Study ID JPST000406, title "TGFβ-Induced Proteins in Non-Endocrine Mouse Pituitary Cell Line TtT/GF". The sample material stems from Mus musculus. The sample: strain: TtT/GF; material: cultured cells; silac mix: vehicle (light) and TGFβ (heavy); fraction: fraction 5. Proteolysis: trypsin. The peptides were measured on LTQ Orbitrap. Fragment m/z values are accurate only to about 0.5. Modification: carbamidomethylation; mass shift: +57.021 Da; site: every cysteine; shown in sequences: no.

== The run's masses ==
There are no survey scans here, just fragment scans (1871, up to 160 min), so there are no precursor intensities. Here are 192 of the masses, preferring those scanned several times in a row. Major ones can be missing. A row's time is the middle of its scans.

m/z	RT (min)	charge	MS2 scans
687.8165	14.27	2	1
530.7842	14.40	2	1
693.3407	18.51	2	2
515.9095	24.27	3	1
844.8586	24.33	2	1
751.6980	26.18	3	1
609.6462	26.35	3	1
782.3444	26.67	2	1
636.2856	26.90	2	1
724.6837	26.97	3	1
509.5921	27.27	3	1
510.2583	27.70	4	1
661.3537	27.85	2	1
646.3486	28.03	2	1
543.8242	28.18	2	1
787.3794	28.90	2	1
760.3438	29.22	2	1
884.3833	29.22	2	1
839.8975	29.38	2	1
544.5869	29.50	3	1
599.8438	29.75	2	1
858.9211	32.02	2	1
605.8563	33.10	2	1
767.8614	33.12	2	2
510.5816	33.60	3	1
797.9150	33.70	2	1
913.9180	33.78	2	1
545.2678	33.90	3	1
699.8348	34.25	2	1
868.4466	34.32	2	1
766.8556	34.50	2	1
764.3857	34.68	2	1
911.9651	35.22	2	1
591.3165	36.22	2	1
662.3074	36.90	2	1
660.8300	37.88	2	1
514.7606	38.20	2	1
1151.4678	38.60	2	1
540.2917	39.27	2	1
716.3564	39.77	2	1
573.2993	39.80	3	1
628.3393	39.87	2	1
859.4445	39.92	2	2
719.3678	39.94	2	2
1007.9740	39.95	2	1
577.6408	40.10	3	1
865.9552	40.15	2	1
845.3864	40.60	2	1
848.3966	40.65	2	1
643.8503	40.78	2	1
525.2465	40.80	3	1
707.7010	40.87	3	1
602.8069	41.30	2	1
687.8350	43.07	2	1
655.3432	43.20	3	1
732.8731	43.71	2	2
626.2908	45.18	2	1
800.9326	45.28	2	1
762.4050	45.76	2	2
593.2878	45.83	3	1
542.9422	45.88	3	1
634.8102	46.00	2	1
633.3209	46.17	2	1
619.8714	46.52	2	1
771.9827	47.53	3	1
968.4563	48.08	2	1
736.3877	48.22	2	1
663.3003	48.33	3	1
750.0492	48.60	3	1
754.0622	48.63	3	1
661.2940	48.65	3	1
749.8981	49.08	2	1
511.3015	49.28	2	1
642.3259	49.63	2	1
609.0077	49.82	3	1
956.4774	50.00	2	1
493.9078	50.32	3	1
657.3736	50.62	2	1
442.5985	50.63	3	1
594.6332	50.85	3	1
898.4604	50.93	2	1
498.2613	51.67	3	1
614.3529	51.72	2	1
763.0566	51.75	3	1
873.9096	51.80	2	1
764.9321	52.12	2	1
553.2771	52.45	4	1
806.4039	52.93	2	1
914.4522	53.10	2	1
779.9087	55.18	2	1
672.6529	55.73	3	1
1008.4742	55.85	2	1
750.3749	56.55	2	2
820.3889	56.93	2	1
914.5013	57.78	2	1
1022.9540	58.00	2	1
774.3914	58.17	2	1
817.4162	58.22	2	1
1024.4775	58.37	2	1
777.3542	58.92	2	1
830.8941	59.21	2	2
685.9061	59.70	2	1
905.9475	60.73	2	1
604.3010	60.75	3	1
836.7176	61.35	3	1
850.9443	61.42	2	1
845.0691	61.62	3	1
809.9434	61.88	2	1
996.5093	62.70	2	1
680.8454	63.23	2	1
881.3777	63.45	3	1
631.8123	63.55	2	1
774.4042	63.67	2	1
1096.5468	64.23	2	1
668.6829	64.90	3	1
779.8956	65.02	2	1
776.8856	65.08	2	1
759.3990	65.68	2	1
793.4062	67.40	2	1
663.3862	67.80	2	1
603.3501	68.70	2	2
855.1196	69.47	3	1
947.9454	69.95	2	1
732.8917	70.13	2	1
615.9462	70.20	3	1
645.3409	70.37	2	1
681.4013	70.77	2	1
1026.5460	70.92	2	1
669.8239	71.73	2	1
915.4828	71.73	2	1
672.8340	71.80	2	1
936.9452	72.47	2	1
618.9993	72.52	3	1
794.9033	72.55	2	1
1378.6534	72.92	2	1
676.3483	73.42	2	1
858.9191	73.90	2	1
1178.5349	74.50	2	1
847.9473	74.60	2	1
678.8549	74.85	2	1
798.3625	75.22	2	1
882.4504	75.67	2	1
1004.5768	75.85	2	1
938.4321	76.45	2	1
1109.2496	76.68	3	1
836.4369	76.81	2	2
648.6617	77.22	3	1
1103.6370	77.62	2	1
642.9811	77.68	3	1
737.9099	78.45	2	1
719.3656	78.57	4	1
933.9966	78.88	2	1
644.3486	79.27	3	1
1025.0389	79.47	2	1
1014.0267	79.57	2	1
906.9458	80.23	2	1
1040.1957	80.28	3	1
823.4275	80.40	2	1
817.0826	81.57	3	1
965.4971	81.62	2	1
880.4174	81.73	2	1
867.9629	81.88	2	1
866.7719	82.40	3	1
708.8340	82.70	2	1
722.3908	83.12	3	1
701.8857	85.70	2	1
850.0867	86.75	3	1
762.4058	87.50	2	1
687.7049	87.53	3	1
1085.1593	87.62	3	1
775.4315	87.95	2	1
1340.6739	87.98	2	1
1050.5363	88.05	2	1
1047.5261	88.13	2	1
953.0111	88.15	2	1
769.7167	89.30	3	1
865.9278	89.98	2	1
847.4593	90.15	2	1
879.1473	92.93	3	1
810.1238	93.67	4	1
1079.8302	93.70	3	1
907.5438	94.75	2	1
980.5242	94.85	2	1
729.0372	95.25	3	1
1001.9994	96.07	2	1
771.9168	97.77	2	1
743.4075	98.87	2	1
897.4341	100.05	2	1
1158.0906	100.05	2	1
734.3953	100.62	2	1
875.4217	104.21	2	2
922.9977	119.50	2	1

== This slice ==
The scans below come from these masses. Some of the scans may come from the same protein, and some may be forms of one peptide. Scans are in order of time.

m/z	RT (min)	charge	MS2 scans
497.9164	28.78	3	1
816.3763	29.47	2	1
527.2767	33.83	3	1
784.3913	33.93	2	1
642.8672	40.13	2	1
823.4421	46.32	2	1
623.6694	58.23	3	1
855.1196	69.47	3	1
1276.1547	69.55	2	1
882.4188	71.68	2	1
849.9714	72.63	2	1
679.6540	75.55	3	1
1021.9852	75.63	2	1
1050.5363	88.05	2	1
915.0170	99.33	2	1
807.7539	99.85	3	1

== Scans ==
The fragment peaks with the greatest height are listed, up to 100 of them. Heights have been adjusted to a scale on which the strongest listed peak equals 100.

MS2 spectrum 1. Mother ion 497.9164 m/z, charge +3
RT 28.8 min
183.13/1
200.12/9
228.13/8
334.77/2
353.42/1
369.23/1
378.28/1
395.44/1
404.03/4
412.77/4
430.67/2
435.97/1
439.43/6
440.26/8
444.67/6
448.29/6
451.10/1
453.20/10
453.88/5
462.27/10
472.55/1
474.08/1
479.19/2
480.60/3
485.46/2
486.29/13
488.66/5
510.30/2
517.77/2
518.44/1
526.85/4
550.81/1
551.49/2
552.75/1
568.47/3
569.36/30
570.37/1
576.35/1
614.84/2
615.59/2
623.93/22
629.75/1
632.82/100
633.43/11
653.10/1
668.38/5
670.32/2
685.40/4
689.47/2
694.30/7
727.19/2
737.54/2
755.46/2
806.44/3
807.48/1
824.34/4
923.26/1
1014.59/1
Proposed peptide: NIIHGSDSVESAEK[+6.0201], probability 0.99
Source protein: Nucleoside diphosphate kinase B (Nme2, Q01768)
What each peak is: y4 440.26; y5 569.36; y6 668.38; y6++ 334.77; y7 755.46; y9++ 479.19; y12++ 632.82; y13++ 689.47; b2 228.13; b8 824.34; b8++ 412.77; b9++ 462.27; b10++ 526.85; y12-H2O++ 623.93; b8-H2O 806.44; b9-H2O++ 453.20; a2 200.12; y5 M+1 570.37; b8-H2O M+1 807.48

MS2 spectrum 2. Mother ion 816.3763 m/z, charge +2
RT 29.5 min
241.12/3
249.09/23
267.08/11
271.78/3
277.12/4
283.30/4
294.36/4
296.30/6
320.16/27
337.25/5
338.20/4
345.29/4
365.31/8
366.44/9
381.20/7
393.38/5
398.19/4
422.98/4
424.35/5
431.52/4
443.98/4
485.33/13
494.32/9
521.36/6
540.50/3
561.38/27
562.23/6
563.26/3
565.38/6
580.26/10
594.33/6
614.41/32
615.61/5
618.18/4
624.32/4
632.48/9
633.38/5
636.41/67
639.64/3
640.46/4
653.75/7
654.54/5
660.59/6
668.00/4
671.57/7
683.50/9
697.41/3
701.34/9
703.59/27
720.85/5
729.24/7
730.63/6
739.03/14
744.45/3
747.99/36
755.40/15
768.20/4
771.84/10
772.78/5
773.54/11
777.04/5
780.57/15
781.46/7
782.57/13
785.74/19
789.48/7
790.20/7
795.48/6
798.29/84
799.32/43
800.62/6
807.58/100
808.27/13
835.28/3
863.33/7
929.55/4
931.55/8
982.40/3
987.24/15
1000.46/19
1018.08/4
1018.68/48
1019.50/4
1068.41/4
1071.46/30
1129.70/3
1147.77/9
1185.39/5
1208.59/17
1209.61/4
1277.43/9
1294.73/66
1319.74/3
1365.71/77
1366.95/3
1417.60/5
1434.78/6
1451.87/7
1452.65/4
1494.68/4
Proposed peptide: HEAFESDLAAHQDR[+6.0201], probability 0.99
Source protein: Alpha-actinin-4 (Actn4, P57780) (or a close relative)
What each peak is: y2 296.30; y3 424.35; y4 561.38; y5 632.48; y6 703.59; y8 931.55; y9 1018.68; y10 1147.77; y11 1294.73; y12 1365.71; y13 1494.68; y13++ 747.99; b2 267.08; b4 485.33; b5 614.41; b6 701.34; b8 929.55; b9 1000.46; b10 1071.46; b11 1208.59; b13 1451.87; y10-H2O 1129.70; y13-H2O++ 739.03; b2-H2O 249.09; b3-H2O 320.16; b7-H2O 798.29; b9-H2O 982.40; b12-NH3 1319.74; b13-NH3 1434.78; b6-H2O or y12++ 683.50; precursor-H2O++ 807.58; precursor-NH3++ 808.27; y4 M+1 562.23; b7-H2O M+1 799.32; y9 M+1 1019.50; b11 M+1 1209.61

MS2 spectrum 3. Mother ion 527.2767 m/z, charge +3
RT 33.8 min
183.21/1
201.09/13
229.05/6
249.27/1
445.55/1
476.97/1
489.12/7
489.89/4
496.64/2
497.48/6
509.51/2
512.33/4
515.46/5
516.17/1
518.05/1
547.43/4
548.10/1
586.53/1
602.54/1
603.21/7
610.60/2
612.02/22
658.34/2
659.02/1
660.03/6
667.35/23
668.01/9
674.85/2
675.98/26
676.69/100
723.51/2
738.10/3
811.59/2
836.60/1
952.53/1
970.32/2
Proposed peptide: DLEEDHACIPIK[+6.0201]K[+6.0201], probability 0.99
Source protein: Elongation factor 2 (Eef2, P58252)
What each peak is: y4 497.48; y9++ 547.43; y10++ 612.02; y11++ 676.69; y12+++ 489.12; b2 229.05; b8 970.32; y11-H2O++ 667.35; a2 201.09

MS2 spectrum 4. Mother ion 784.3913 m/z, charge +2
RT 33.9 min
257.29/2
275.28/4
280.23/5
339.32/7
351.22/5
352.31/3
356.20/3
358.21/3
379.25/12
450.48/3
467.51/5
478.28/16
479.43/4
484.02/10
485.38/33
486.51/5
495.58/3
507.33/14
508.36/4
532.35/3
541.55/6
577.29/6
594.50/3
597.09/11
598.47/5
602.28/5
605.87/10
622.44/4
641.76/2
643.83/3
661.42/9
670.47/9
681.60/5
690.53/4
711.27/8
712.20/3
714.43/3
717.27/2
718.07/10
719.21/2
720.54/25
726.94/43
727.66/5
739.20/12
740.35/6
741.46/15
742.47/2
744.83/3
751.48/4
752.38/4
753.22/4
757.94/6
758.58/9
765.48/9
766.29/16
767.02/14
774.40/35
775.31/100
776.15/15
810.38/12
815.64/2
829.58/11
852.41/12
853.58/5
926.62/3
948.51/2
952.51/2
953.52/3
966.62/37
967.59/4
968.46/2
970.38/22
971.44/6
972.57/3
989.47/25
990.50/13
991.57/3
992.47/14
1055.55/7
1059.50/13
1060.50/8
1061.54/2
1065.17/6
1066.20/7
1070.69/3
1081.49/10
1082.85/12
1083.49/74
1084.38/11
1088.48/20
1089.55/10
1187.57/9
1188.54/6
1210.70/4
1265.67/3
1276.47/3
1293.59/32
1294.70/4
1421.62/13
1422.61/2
Relative to scan 3, this peptide measures about 12.04 Da lighter. Recurring here: scan 3's b8. Moved by the same mass, divided by the ion's charge: scan 3's y4 to 485.38, y10++ to 605.87, y11++ to 670.47.
Proposed peptide: DLEEDHACIPIKK, probability 0.99
Source protein: Elongation factor 2 (Eef2, P58252)
What each peak is: y2 275.28; y4 485.38; y5 598.47; y6 758.58; y7 829.58; y8 966.62; y8++ 484.02; y9 1081.49; y10 1210.70; y10++ 605.87; y11++ 670.47; y12++ 726.94; b3 358.21; b5 602.28; b6 739.20; b7 810.38; b8 970.38; b9 1083.49; b11 1293.59; b12 1421.62; y2-H2O 257.29; y6-NH3 741.46; y10-H2O++ 597.09; y11-H2O++ 661.42; y12-H2O++ 718.07; precursor-H2O++ 775.31; y4 M+1 486.51; b6 M+1 740.35; y6-NH3 M+1 742.47; y8 M+1 967.59; b8 M+1 971.44; b9 M+1 1084.38; b11 M+1 1294.70; b12 M+1 1422.61

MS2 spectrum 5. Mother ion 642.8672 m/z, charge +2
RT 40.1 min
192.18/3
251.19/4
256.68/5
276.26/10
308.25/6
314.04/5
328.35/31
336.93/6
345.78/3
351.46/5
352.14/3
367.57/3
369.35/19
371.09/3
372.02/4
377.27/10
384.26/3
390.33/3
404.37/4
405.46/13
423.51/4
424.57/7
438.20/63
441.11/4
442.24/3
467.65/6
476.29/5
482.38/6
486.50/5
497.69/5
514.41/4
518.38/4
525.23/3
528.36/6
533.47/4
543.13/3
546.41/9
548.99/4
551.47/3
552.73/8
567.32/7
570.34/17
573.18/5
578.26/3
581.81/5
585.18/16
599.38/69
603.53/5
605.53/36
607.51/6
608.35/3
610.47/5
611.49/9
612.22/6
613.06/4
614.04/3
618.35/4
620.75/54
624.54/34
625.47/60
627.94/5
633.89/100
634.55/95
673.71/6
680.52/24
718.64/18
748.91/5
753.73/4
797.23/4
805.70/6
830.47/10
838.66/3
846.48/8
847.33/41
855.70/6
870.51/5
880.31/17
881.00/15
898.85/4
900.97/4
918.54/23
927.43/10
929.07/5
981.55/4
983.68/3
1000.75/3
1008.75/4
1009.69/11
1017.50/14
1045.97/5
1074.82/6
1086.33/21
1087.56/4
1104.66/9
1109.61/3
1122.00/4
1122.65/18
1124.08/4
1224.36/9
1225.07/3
Proposed peptide: R[+6.0201]LEAELEAVSR[+6.0201], probability 0.99
Source protein: CAP-Gly domain-containing linker protein 2 (Clip2, Q9Z0H8)
What each peak is: y4 438.20; y5 567.32; y6 680.52; y8 880.31; y9 1009.69; y10 1122.65; b2 276.26; b4 476.29; b5 605.53; b6 718.64; b7 847.33; b8 918.54; b9 1017.50; b10 1104.66; y2-NH3 251.19; b7-NH3 830.47; a3 377.27; b3 or y7++ 405.46; precursor-H2O++ 633.89

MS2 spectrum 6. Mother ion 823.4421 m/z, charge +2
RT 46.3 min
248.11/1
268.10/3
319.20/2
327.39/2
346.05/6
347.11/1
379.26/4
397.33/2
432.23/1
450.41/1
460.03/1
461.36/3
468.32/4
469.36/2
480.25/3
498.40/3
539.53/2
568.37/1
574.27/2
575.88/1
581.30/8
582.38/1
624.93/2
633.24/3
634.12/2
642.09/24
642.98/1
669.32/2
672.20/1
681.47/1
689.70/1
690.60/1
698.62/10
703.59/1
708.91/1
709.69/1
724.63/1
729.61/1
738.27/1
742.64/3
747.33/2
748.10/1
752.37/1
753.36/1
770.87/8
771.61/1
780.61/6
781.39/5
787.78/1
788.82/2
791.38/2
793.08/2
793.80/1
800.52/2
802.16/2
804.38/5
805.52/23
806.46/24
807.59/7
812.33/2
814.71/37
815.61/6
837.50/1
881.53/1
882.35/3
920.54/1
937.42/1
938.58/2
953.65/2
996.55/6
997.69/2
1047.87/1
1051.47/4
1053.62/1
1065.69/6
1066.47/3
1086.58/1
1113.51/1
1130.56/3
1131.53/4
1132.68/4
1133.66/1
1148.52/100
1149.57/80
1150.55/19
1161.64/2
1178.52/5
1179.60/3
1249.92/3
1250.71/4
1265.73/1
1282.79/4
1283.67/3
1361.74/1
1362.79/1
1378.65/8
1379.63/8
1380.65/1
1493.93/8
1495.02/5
Proposed peptide: YSLK[+6.0201]PNDQILAEDK[+6.0201], probability 0.99
Source protein: Adenosine kinase (Adk, P55264)
What each peak is: y2 268.10; y4 468.32; y5 581.30; y9 1051.47; y10 1148.52; y11 1282.79; y11++ 642.09; y12++ 698.62; b4 498.40; b9 1065.69; b10 1178.52; b13 1493.93; y3-H2O 379.26; y7-H2O 804.38; y7-NH3 805.52; y10-H2O 1130.56; y10-NH3 1131.53; b3-H2O 346.05; b4-H2O 480.25; b7-H2O 806.46; b10-NH3 1161.64; precursor-H2O++ 814.71; y4 M+1 469.36; y5 M+1 582.38; b7-H2O M+1 807.59; y10-NH3 M+1 1132.68; y10 M+1 1149.57; b10 M+1 1179.60; y11 M+1 1283.67; b13 M+1 1495.02

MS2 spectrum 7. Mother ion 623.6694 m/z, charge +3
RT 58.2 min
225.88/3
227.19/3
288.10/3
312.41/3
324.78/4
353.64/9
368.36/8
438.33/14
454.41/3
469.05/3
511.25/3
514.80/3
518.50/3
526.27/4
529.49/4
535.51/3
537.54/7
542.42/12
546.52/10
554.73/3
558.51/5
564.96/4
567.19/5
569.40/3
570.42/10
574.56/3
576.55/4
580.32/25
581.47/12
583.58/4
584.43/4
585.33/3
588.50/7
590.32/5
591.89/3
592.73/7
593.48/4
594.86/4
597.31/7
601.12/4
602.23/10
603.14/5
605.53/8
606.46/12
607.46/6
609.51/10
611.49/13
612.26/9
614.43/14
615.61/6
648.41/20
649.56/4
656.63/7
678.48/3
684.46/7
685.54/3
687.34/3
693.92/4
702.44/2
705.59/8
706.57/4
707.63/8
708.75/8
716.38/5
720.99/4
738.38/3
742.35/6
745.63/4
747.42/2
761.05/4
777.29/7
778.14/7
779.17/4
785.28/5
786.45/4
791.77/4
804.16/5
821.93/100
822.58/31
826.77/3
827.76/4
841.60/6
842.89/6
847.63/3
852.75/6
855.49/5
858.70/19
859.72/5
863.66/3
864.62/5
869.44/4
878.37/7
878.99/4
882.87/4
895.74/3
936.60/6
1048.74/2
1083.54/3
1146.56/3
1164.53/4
Proposed peptide: ILSDEEK[+6.0201]PVFGPLPCR[+6.0201], probability 0.99
Source protein: E3 ubiquitin-protein ligase UBR2 (Ubr2, Q6WKZ8)
What each peak is: y3 438.33; y5 648.41; y6 705.59; y6++ 353.64; y9 1048.74; y14++ 821.93; b5 558.51; b11++ 611.49; y15-H2O+++ 580.32; y5 M+1 649.56; y6 M+1 706.57

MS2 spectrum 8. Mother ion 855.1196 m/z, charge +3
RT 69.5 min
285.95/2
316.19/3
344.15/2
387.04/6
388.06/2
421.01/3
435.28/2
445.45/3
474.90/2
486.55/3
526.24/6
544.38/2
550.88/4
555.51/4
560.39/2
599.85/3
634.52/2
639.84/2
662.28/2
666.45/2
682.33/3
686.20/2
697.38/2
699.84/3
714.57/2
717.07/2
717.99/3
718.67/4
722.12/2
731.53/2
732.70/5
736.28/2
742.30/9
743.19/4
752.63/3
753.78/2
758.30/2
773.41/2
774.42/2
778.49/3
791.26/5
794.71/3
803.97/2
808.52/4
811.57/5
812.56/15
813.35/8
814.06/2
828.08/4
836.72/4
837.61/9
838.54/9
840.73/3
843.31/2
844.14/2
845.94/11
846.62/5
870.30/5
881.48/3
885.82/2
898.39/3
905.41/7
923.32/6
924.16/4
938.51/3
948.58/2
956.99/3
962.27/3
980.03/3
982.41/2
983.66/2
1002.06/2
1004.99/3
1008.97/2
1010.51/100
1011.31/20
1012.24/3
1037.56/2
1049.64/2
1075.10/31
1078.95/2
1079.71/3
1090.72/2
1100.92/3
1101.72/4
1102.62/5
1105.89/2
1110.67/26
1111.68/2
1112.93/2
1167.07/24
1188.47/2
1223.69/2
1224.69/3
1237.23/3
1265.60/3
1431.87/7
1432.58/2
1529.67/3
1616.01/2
Proposed peptide: TELAEPIAIR[+6.0201]PTSETVMYPAYAK[+6.0201], probability 0.99
Source protein: Bifunctional glutamate/proline--tRNA ligase (Eprs1, Q8CGC7)
What each peak is: y5 555.51; y8 948.58; y11 1265.60; y17++ 962.27; y18++ 1010.51; y19++ 1075.10; y20++ 1110.67; y21++ 1167.07; b3 344.15; b5 544.38; b9 938.51; b18++ 1004.99; b5-H2O 526.24; a3 316.19

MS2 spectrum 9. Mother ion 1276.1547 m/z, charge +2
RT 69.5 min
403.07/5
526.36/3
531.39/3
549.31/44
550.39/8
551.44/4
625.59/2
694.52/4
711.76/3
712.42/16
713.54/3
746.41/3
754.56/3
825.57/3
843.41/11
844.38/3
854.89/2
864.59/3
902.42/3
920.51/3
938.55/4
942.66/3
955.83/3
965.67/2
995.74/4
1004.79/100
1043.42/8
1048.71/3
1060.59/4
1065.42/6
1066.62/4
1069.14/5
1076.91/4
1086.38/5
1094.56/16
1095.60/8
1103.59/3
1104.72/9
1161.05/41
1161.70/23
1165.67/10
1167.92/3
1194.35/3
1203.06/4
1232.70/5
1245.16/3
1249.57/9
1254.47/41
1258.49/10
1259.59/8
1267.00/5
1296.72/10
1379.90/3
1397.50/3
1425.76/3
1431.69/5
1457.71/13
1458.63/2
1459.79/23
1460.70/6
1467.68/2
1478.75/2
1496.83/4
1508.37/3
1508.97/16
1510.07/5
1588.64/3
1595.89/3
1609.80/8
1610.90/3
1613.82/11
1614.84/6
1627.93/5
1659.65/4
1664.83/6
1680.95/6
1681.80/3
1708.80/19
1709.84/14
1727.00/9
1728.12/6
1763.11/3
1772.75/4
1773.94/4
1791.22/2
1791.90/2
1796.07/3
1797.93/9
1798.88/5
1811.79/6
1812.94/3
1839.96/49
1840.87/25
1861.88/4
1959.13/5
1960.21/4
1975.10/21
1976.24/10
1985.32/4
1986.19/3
Compared with scan 8, the neutral mass is about 12.04 Da lighter. The peaks in common include scan 8's b9. Shifted by that mass, divided by the ion's charge: scan 8's y18++ to 1004.79, y19++ to 1069.14, y20++ to 1104.72, y21++ to 1161.05.
Proposed peptide: TELAEPIAIRPTSETVMYPAYAK, probability 0.99
Source protein: Bifunctional glutamate/proline--tRNA ligase (Eprs1, Q8CGC7)
What each peak is: y5 549.31; y6 712.42; y7 843.41; y9 1043.42; y13 1457.71; y14 1613.82; y15 1727.00; y16 1797.93; y18++ 1004.79; y19++ 1069.14; y20++ 1104.72; y21++ 1161.05; b9 938.55; b10 1094.56; b13 1379.90; b14 1508.97; b15 1609.80; b17 1839.96; y5-H2O 531.39; y14-H2O 1595.89; b5-H2O 526.36; b9-H2O 920.51; a16 1680.95; a18 1975.10; b16 or y15-H2O 1708.80; y5 M+1 550.39; y6 M+1 713.54; y7 M+1 844.38; b10 M+1 1095.60; y13 M+1 1458.63; b14 M+1 1510.07; b15 M+1 1610.90; y14 M+1 1614.84; y15 M+1 1728.12; y16 M+1 1798.88; b17 M+1 1840.87

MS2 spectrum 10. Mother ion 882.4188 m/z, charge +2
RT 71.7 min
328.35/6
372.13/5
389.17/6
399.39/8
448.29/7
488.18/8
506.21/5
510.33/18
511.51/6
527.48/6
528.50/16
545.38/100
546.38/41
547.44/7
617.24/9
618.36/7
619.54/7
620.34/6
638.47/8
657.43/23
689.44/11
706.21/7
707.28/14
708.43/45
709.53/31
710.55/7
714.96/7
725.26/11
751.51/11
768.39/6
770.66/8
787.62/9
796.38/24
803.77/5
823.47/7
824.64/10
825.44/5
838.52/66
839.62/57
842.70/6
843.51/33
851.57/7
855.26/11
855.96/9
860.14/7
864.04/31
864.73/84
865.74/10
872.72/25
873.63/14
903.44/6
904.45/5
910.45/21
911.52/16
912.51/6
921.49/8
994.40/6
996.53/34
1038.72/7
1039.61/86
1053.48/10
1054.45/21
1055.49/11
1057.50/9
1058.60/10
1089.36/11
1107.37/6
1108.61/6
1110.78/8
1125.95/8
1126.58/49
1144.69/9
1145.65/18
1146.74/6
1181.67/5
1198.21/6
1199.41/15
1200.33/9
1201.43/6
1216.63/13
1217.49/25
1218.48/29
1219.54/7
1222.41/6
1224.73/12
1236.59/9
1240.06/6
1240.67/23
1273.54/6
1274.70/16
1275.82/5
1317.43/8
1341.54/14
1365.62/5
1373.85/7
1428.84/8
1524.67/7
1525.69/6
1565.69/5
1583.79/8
Proposed peptide: ATYSTNSPVWEEAFR[+6.0201], probability 0.99
Source protein: Extended synaptotagmin-1 (Esyt1, Q3U7R1)
What each peak is: y2 328.35; y3 399.39; y4 528.50; y5 657.43; y6 843.51; y8 1039.61; y9 1126.58; y10 1240.67; y12 1428.84; y12++ 714.96; y13++ 796.38; b6 638.47; b7 725.26; b9 921.49; b11 1236.59; b12 1365.62; b14 1583.79; y4-H2O 510.33; y9-H2O 1108.61; y13-H2O++ 787.62; b5-H2O 506.21; b7-H2O 707.28; b9-H2O 903.44; b14-H2O 1565.69; y4-H2O M+1 511.51

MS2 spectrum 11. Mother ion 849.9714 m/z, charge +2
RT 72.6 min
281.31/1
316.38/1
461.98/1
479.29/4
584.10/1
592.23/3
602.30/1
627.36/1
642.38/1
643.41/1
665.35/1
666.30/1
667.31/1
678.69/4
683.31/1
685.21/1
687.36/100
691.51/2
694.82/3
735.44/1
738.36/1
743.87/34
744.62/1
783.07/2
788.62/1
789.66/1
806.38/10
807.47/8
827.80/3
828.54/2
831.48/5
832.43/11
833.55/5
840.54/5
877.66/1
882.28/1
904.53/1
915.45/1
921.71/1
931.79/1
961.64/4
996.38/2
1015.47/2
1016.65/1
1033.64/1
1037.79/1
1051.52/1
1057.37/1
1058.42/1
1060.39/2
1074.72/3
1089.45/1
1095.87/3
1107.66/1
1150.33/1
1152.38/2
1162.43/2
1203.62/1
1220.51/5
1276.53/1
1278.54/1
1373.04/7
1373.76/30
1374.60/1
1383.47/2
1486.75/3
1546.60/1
Proposed peptide: IVIPNEENVVIYYK[+6.0201], probability 0.99
Source protein: Exosome RNA helicase MTR4 (Mtrex, Q9CZU3)
What each peak is: y3 479.29; y4 592.23; y5 691.51; y9 1162.43; y11 1373.76; y11++ 687.36; y12 1486.75; y12++ 743.87; b11 1220.51; y11 M+1 1374.60

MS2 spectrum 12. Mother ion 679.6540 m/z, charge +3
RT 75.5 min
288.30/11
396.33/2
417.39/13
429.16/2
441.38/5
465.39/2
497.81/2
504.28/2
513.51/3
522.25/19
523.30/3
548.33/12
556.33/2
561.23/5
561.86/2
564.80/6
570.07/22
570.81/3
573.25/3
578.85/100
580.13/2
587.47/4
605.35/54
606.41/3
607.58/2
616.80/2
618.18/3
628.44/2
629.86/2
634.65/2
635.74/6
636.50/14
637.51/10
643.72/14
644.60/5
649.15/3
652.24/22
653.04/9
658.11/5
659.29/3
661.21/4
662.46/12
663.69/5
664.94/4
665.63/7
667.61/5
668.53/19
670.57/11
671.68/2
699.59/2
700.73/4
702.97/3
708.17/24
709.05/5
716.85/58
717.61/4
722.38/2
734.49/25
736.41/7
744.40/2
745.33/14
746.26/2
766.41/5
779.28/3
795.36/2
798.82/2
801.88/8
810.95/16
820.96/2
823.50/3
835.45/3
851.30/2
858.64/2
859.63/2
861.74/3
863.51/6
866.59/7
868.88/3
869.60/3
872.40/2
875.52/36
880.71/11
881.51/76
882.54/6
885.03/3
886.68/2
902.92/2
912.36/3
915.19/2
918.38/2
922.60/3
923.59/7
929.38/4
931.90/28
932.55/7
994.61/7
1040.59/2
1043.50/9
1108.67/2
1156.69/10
Proposed peptide: NHQSVAEYNIFEGMELR, probability 0.99
Source protein: Dihydropyrimidinase-like 3 (Dpysl3, E9PWE8)
What each peak is: y2 288.30; y3 417.39; y5 605.35; y6 734.49; y7 881.51; y8 994.61; y9 1108.67; y10++ 636.50; b7 766.41; b8++ 465.39; b9 1043.50; b9++ 522.25; b10 1156.69; b10++ 578.85; b11++ 652.24; b12++ 716.85; b13++ 745.33; b14++ 810.95; b15++ 875.52; b16++ 931.90; y7-H2O 863.51; b10-H2O++ 570.07; b12-H2O++ 708.17; y4 or b5-H2O 548.33; y5 M+1 606.41; y7 M+1 882.54

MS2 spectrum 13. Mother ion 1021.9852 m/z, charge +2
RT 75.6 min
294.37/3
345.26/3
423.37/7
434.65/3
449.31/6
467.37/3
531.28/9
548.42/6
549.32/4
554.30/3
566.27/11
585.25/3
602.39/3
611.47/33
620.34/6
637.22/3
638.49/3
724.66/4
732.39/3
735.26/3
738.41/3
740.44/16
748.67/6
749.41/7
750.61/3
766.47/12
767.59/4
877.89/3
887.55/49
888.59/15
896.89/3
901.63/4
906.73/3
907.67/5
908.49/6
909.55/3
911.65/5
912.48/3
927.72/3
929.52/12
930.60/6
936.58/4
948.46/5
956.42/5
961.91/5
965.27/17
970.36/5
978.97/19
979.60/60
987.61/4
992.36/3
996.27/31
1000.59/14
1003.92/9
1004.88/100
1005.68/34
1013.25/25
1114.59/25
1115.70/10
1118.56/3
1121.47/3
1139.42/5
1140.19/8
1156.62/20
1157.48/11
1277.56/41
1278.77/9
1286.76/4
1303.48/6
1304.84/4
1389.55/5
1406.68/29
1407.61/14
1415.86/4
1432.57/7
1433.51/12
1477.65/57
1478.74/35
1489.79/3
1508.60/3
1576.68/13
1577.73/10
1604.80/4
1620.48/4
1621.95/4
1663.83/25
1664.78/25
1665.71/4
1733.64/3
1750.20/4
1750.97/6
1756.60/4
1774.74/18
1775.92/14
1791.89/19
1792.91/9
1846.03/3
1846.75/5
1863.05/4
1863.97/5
Compared with scan 12, this peptide measures about 6.02 Da heavier. Recurring here: scan 12's b7 and b10. Shifted by that mass: that scan's y2 to 294.37, y3 to 423.37, y5 to 611.47, y6 to 740.44, y7 to 887.55.
Proposed peptide: NHQSVAEYNIFEGMELR[+6.0201], probability 0.99
Source protein: Dihydropyrimidinase-like 3 (Dpysl3, E9PWE8)
What each peak is: y2 294.37; y3 423.37; y4 554.30; y5 611.47; y6 740.44; y7 887.55; y8 1000.59; y9 1114.59; y10 1277.56; y11 1406.68; y12 1477.65; y13 1576.68; y14 1663.83; y15 1791.89; y16++ 965.27; b4 467.37; b5 566.27; b6 637.22; b7 766.47; b8 929.52; b10 1156.62; b11 1303.48; b12 1432.57; b13 1489.79; b16 1863.05; y15-NH3 1774.74; b4-H2O 449.31; b5-H2O 548.42; b6-NH3 620.34; b7-NH3 749.41; b10-NH3 1139.42; a7 738.41; precursor-H2O++ 1013.25; b7 M+1 767.59; y7 M+1 888.59; b8 M+1 930.60; y9 M+1 1115.70; b10 M+1 1157.48; y11 M+1 1407.61; y12 M+1 1478.74; y13 M+1 1577.73; y14 M+1 1664.78; y15-NH3 M+1 1775.92; y15 M+1 1792.91; b16 M+1 1863.97

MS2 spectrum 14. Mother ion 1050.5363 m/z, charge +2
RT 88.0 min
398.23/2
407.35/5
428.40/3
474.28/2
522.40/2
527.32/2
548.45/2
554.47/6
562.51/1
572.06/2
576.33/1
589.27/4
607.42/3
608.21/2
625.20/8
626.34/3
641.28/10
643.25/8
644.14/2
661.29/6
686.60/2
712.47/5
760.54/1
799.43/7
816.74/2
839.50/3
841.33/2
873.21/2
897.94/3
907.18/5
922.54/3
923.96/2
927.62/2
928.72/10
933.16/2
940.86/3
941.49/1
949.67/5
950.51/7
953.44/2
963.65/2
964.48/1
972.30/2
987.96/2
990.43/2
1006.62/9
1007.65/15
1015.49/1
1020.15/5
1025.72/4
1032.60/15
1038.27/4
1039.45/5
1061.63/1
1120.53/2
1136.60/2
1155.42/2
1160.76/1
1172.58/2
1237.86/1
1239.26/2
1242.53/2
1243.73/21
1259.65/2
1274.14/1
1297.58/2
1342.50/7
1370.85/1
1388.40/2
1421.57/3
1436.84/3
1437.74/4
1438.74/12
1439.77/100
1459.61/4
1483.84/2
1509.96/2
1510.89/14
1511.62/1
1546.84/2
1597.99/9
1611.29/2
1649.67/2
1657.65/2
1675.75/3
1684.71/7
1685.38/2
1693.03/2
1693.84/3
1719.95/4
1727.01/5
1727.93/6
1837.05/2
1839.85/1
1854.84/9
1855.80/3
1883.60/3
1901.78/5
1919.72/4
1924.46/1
Proposed peptide: TVSQSSAPVWEESASFLIR[+6.0201], probability 0.99
Source protein: Extended synaptotagmin-1 (Esyt1, Q3U7R1)
What each peak is: y3 407.35; y4 554.47; y5 641.28; y6 712.47; y8 928.72; y10 1243.73; y12 1439.77; y13 1510.89; y14 1597.99; y16++ 907.18; y17++ 950.51; b7 661.29; b11 1172.58; b14 1459.61; b16 1693.84; y9-H2O 1039.45; b4-H2O 398.23; b7-H2O 643.25; b9-H2O 839.50; b11-NH3 1155.42; b16-H2O 1675.75; b7-H2O M+1 644.14

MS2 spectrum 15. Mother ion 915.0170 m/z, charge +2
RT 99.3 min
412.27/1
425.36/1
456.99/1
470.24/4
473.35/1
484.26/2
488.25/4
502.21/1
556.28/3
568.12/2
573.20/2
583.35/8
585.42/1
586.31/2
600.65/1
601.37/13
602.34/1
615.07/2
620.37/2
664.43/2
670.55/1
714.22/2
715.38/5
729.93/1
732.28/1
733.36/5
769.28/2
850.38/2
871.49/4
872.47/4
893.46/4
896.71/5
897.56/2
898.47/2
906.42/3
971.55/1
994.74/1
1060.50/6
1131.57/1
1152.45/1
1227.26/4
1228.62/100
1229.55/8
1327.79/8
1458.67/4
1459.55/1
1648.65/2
Proposed peptide: LSGIMVPAPIQDLEALR[+6.0201], probability 0.90
Source protein: Ataxin-10 (Atxn10, P28658)
What each peak is: y7 850.38; y9 1060.50; y11 1228.62; y11++ 615.07; y12 1327.79; y13 1458.67; b6 601.37; b8 769.28; b16 1648.65; b6-H2O 583.35; a6 573.20; b6 M+1 602.34; y11 M+1 1229.55; y13 M+1 1459.55

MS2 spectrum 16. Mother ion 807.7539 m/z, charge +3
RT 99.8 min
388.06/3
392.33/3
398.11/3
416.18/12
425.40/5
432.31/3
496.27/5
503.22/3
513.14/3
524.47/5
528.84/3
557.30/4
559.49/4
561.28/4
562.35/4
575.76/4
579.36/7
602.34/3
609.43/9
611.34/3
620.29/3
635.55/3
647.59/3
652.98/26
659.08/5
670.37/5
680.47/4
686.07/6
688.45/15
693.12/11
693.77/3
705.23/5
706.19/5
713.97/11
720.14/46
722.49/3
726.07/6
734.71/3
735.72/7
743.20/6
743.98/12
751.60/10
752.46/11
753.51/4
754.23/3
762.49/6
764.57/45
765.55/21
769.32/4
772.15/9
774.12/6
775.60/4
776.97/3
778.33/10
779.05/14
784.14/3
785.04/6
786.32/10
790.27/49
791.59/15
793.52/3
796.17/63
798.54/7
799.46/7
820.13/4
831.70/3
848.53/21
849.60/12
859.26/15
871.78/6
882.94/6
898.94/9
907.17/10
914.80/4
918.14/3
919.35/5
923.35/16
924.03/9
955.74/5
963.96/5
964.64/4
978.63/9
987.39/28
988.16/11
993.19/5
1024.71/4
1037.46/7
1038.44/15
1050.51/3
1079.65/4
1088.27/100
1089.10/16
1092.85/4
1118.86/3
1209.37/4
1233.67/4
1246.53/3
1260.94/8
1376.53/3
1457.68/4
Proposed peptide: VFTTQELVQAFTHAPAALEADR[+6.0201], probability 0.99
Source protein: Activator of 90 kDa heat shock protein ATPase homolog 1 (Ahsa1, Q8BK64)
What each peak is: y4 496.27; y5 609.43; y6 680.47; y7 751.60; y8 848.53; y9 919.35; y11++ 579.36; y12++ 652.98; y17++ 923.35; y18++ 987.39; y20++ 1088.27; b17++ 907.17; y10-H2O 1038.44; b14-H2O++ 778.33; y13++ or b6-H2O 688.45; y8 M+1 849.60

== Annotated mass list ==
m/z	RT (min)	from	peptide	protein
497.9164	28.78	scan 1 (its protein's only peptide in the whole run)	NIIHGSDSVESAEK[+6.0201]	Nme2 (rests on one peptide)
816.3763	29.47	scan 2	HEAFESDLAAHQDR[+6.0201]	Actn4 (or a close relative)
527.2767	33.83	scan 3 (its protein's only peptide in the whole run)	DLEEDHACIPIK[+6.0201]K[+6.0201]	Eef2 (rests on one peptide)
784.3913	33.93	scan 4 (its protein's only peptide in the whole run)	DLEEDHACIPIKK	Eef2 (rests on one peptide)
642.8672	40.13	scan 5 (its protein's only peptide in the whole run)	R[+6.0201]LEAELEAVSR[+6.0201]	Clip2 (rests on one peptide)
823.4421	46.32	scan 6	YSLK[+6.0201]PNDQILAEDK[+6.0201]	Adk
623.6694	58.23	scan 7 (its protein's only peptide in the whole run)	ILSDEEK[+6.0201]PVFGPLPCR[+6.0201]	Ubr2 (rests on one peptide)
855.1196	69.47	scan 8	TELAEPIAIR[+6.0201]PTSETVMYPAYAK[+6.0201]	Eprs1
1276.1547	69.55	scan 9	TELAEPIAIRPTSETVMYPAYAK	Eprs1
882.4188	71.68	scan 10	ATYSTNSPVWEEAFR[+6.0201]	Esyt1
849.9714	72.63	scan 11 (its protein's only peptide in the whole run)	IVIPNEENVVIYYK[+6.0201]	Mtrex (rests on one peptide)
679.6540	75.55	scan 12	NHQSVAEYNIFEGMELR	Dpysl3
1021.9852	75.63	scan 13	NHQSVAEYNIFEGMELR[+6.0201]	Dpysl3
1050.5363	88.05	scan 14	TVSQSSAPVWEESASFLIR[+6.0201]	Esyt1
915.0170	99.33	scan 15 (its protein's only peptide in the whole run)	LSGIMVPAPIQDLEALR[+6.0201]	Atxn10 (rests on one peptide)
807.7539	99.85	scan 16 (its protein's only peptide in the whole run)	VFTTQELVQAFTHAPAALEADR[+6.0201]	Ahsa1 (rests on one peptide)

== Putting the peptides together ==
- Scans 10 and 14: 2 peptides of Extended synaptotagmin-1 (Esyt1, Q3U7R1). These scans cover residues 506-520 and 823-841 of its 1092 residues.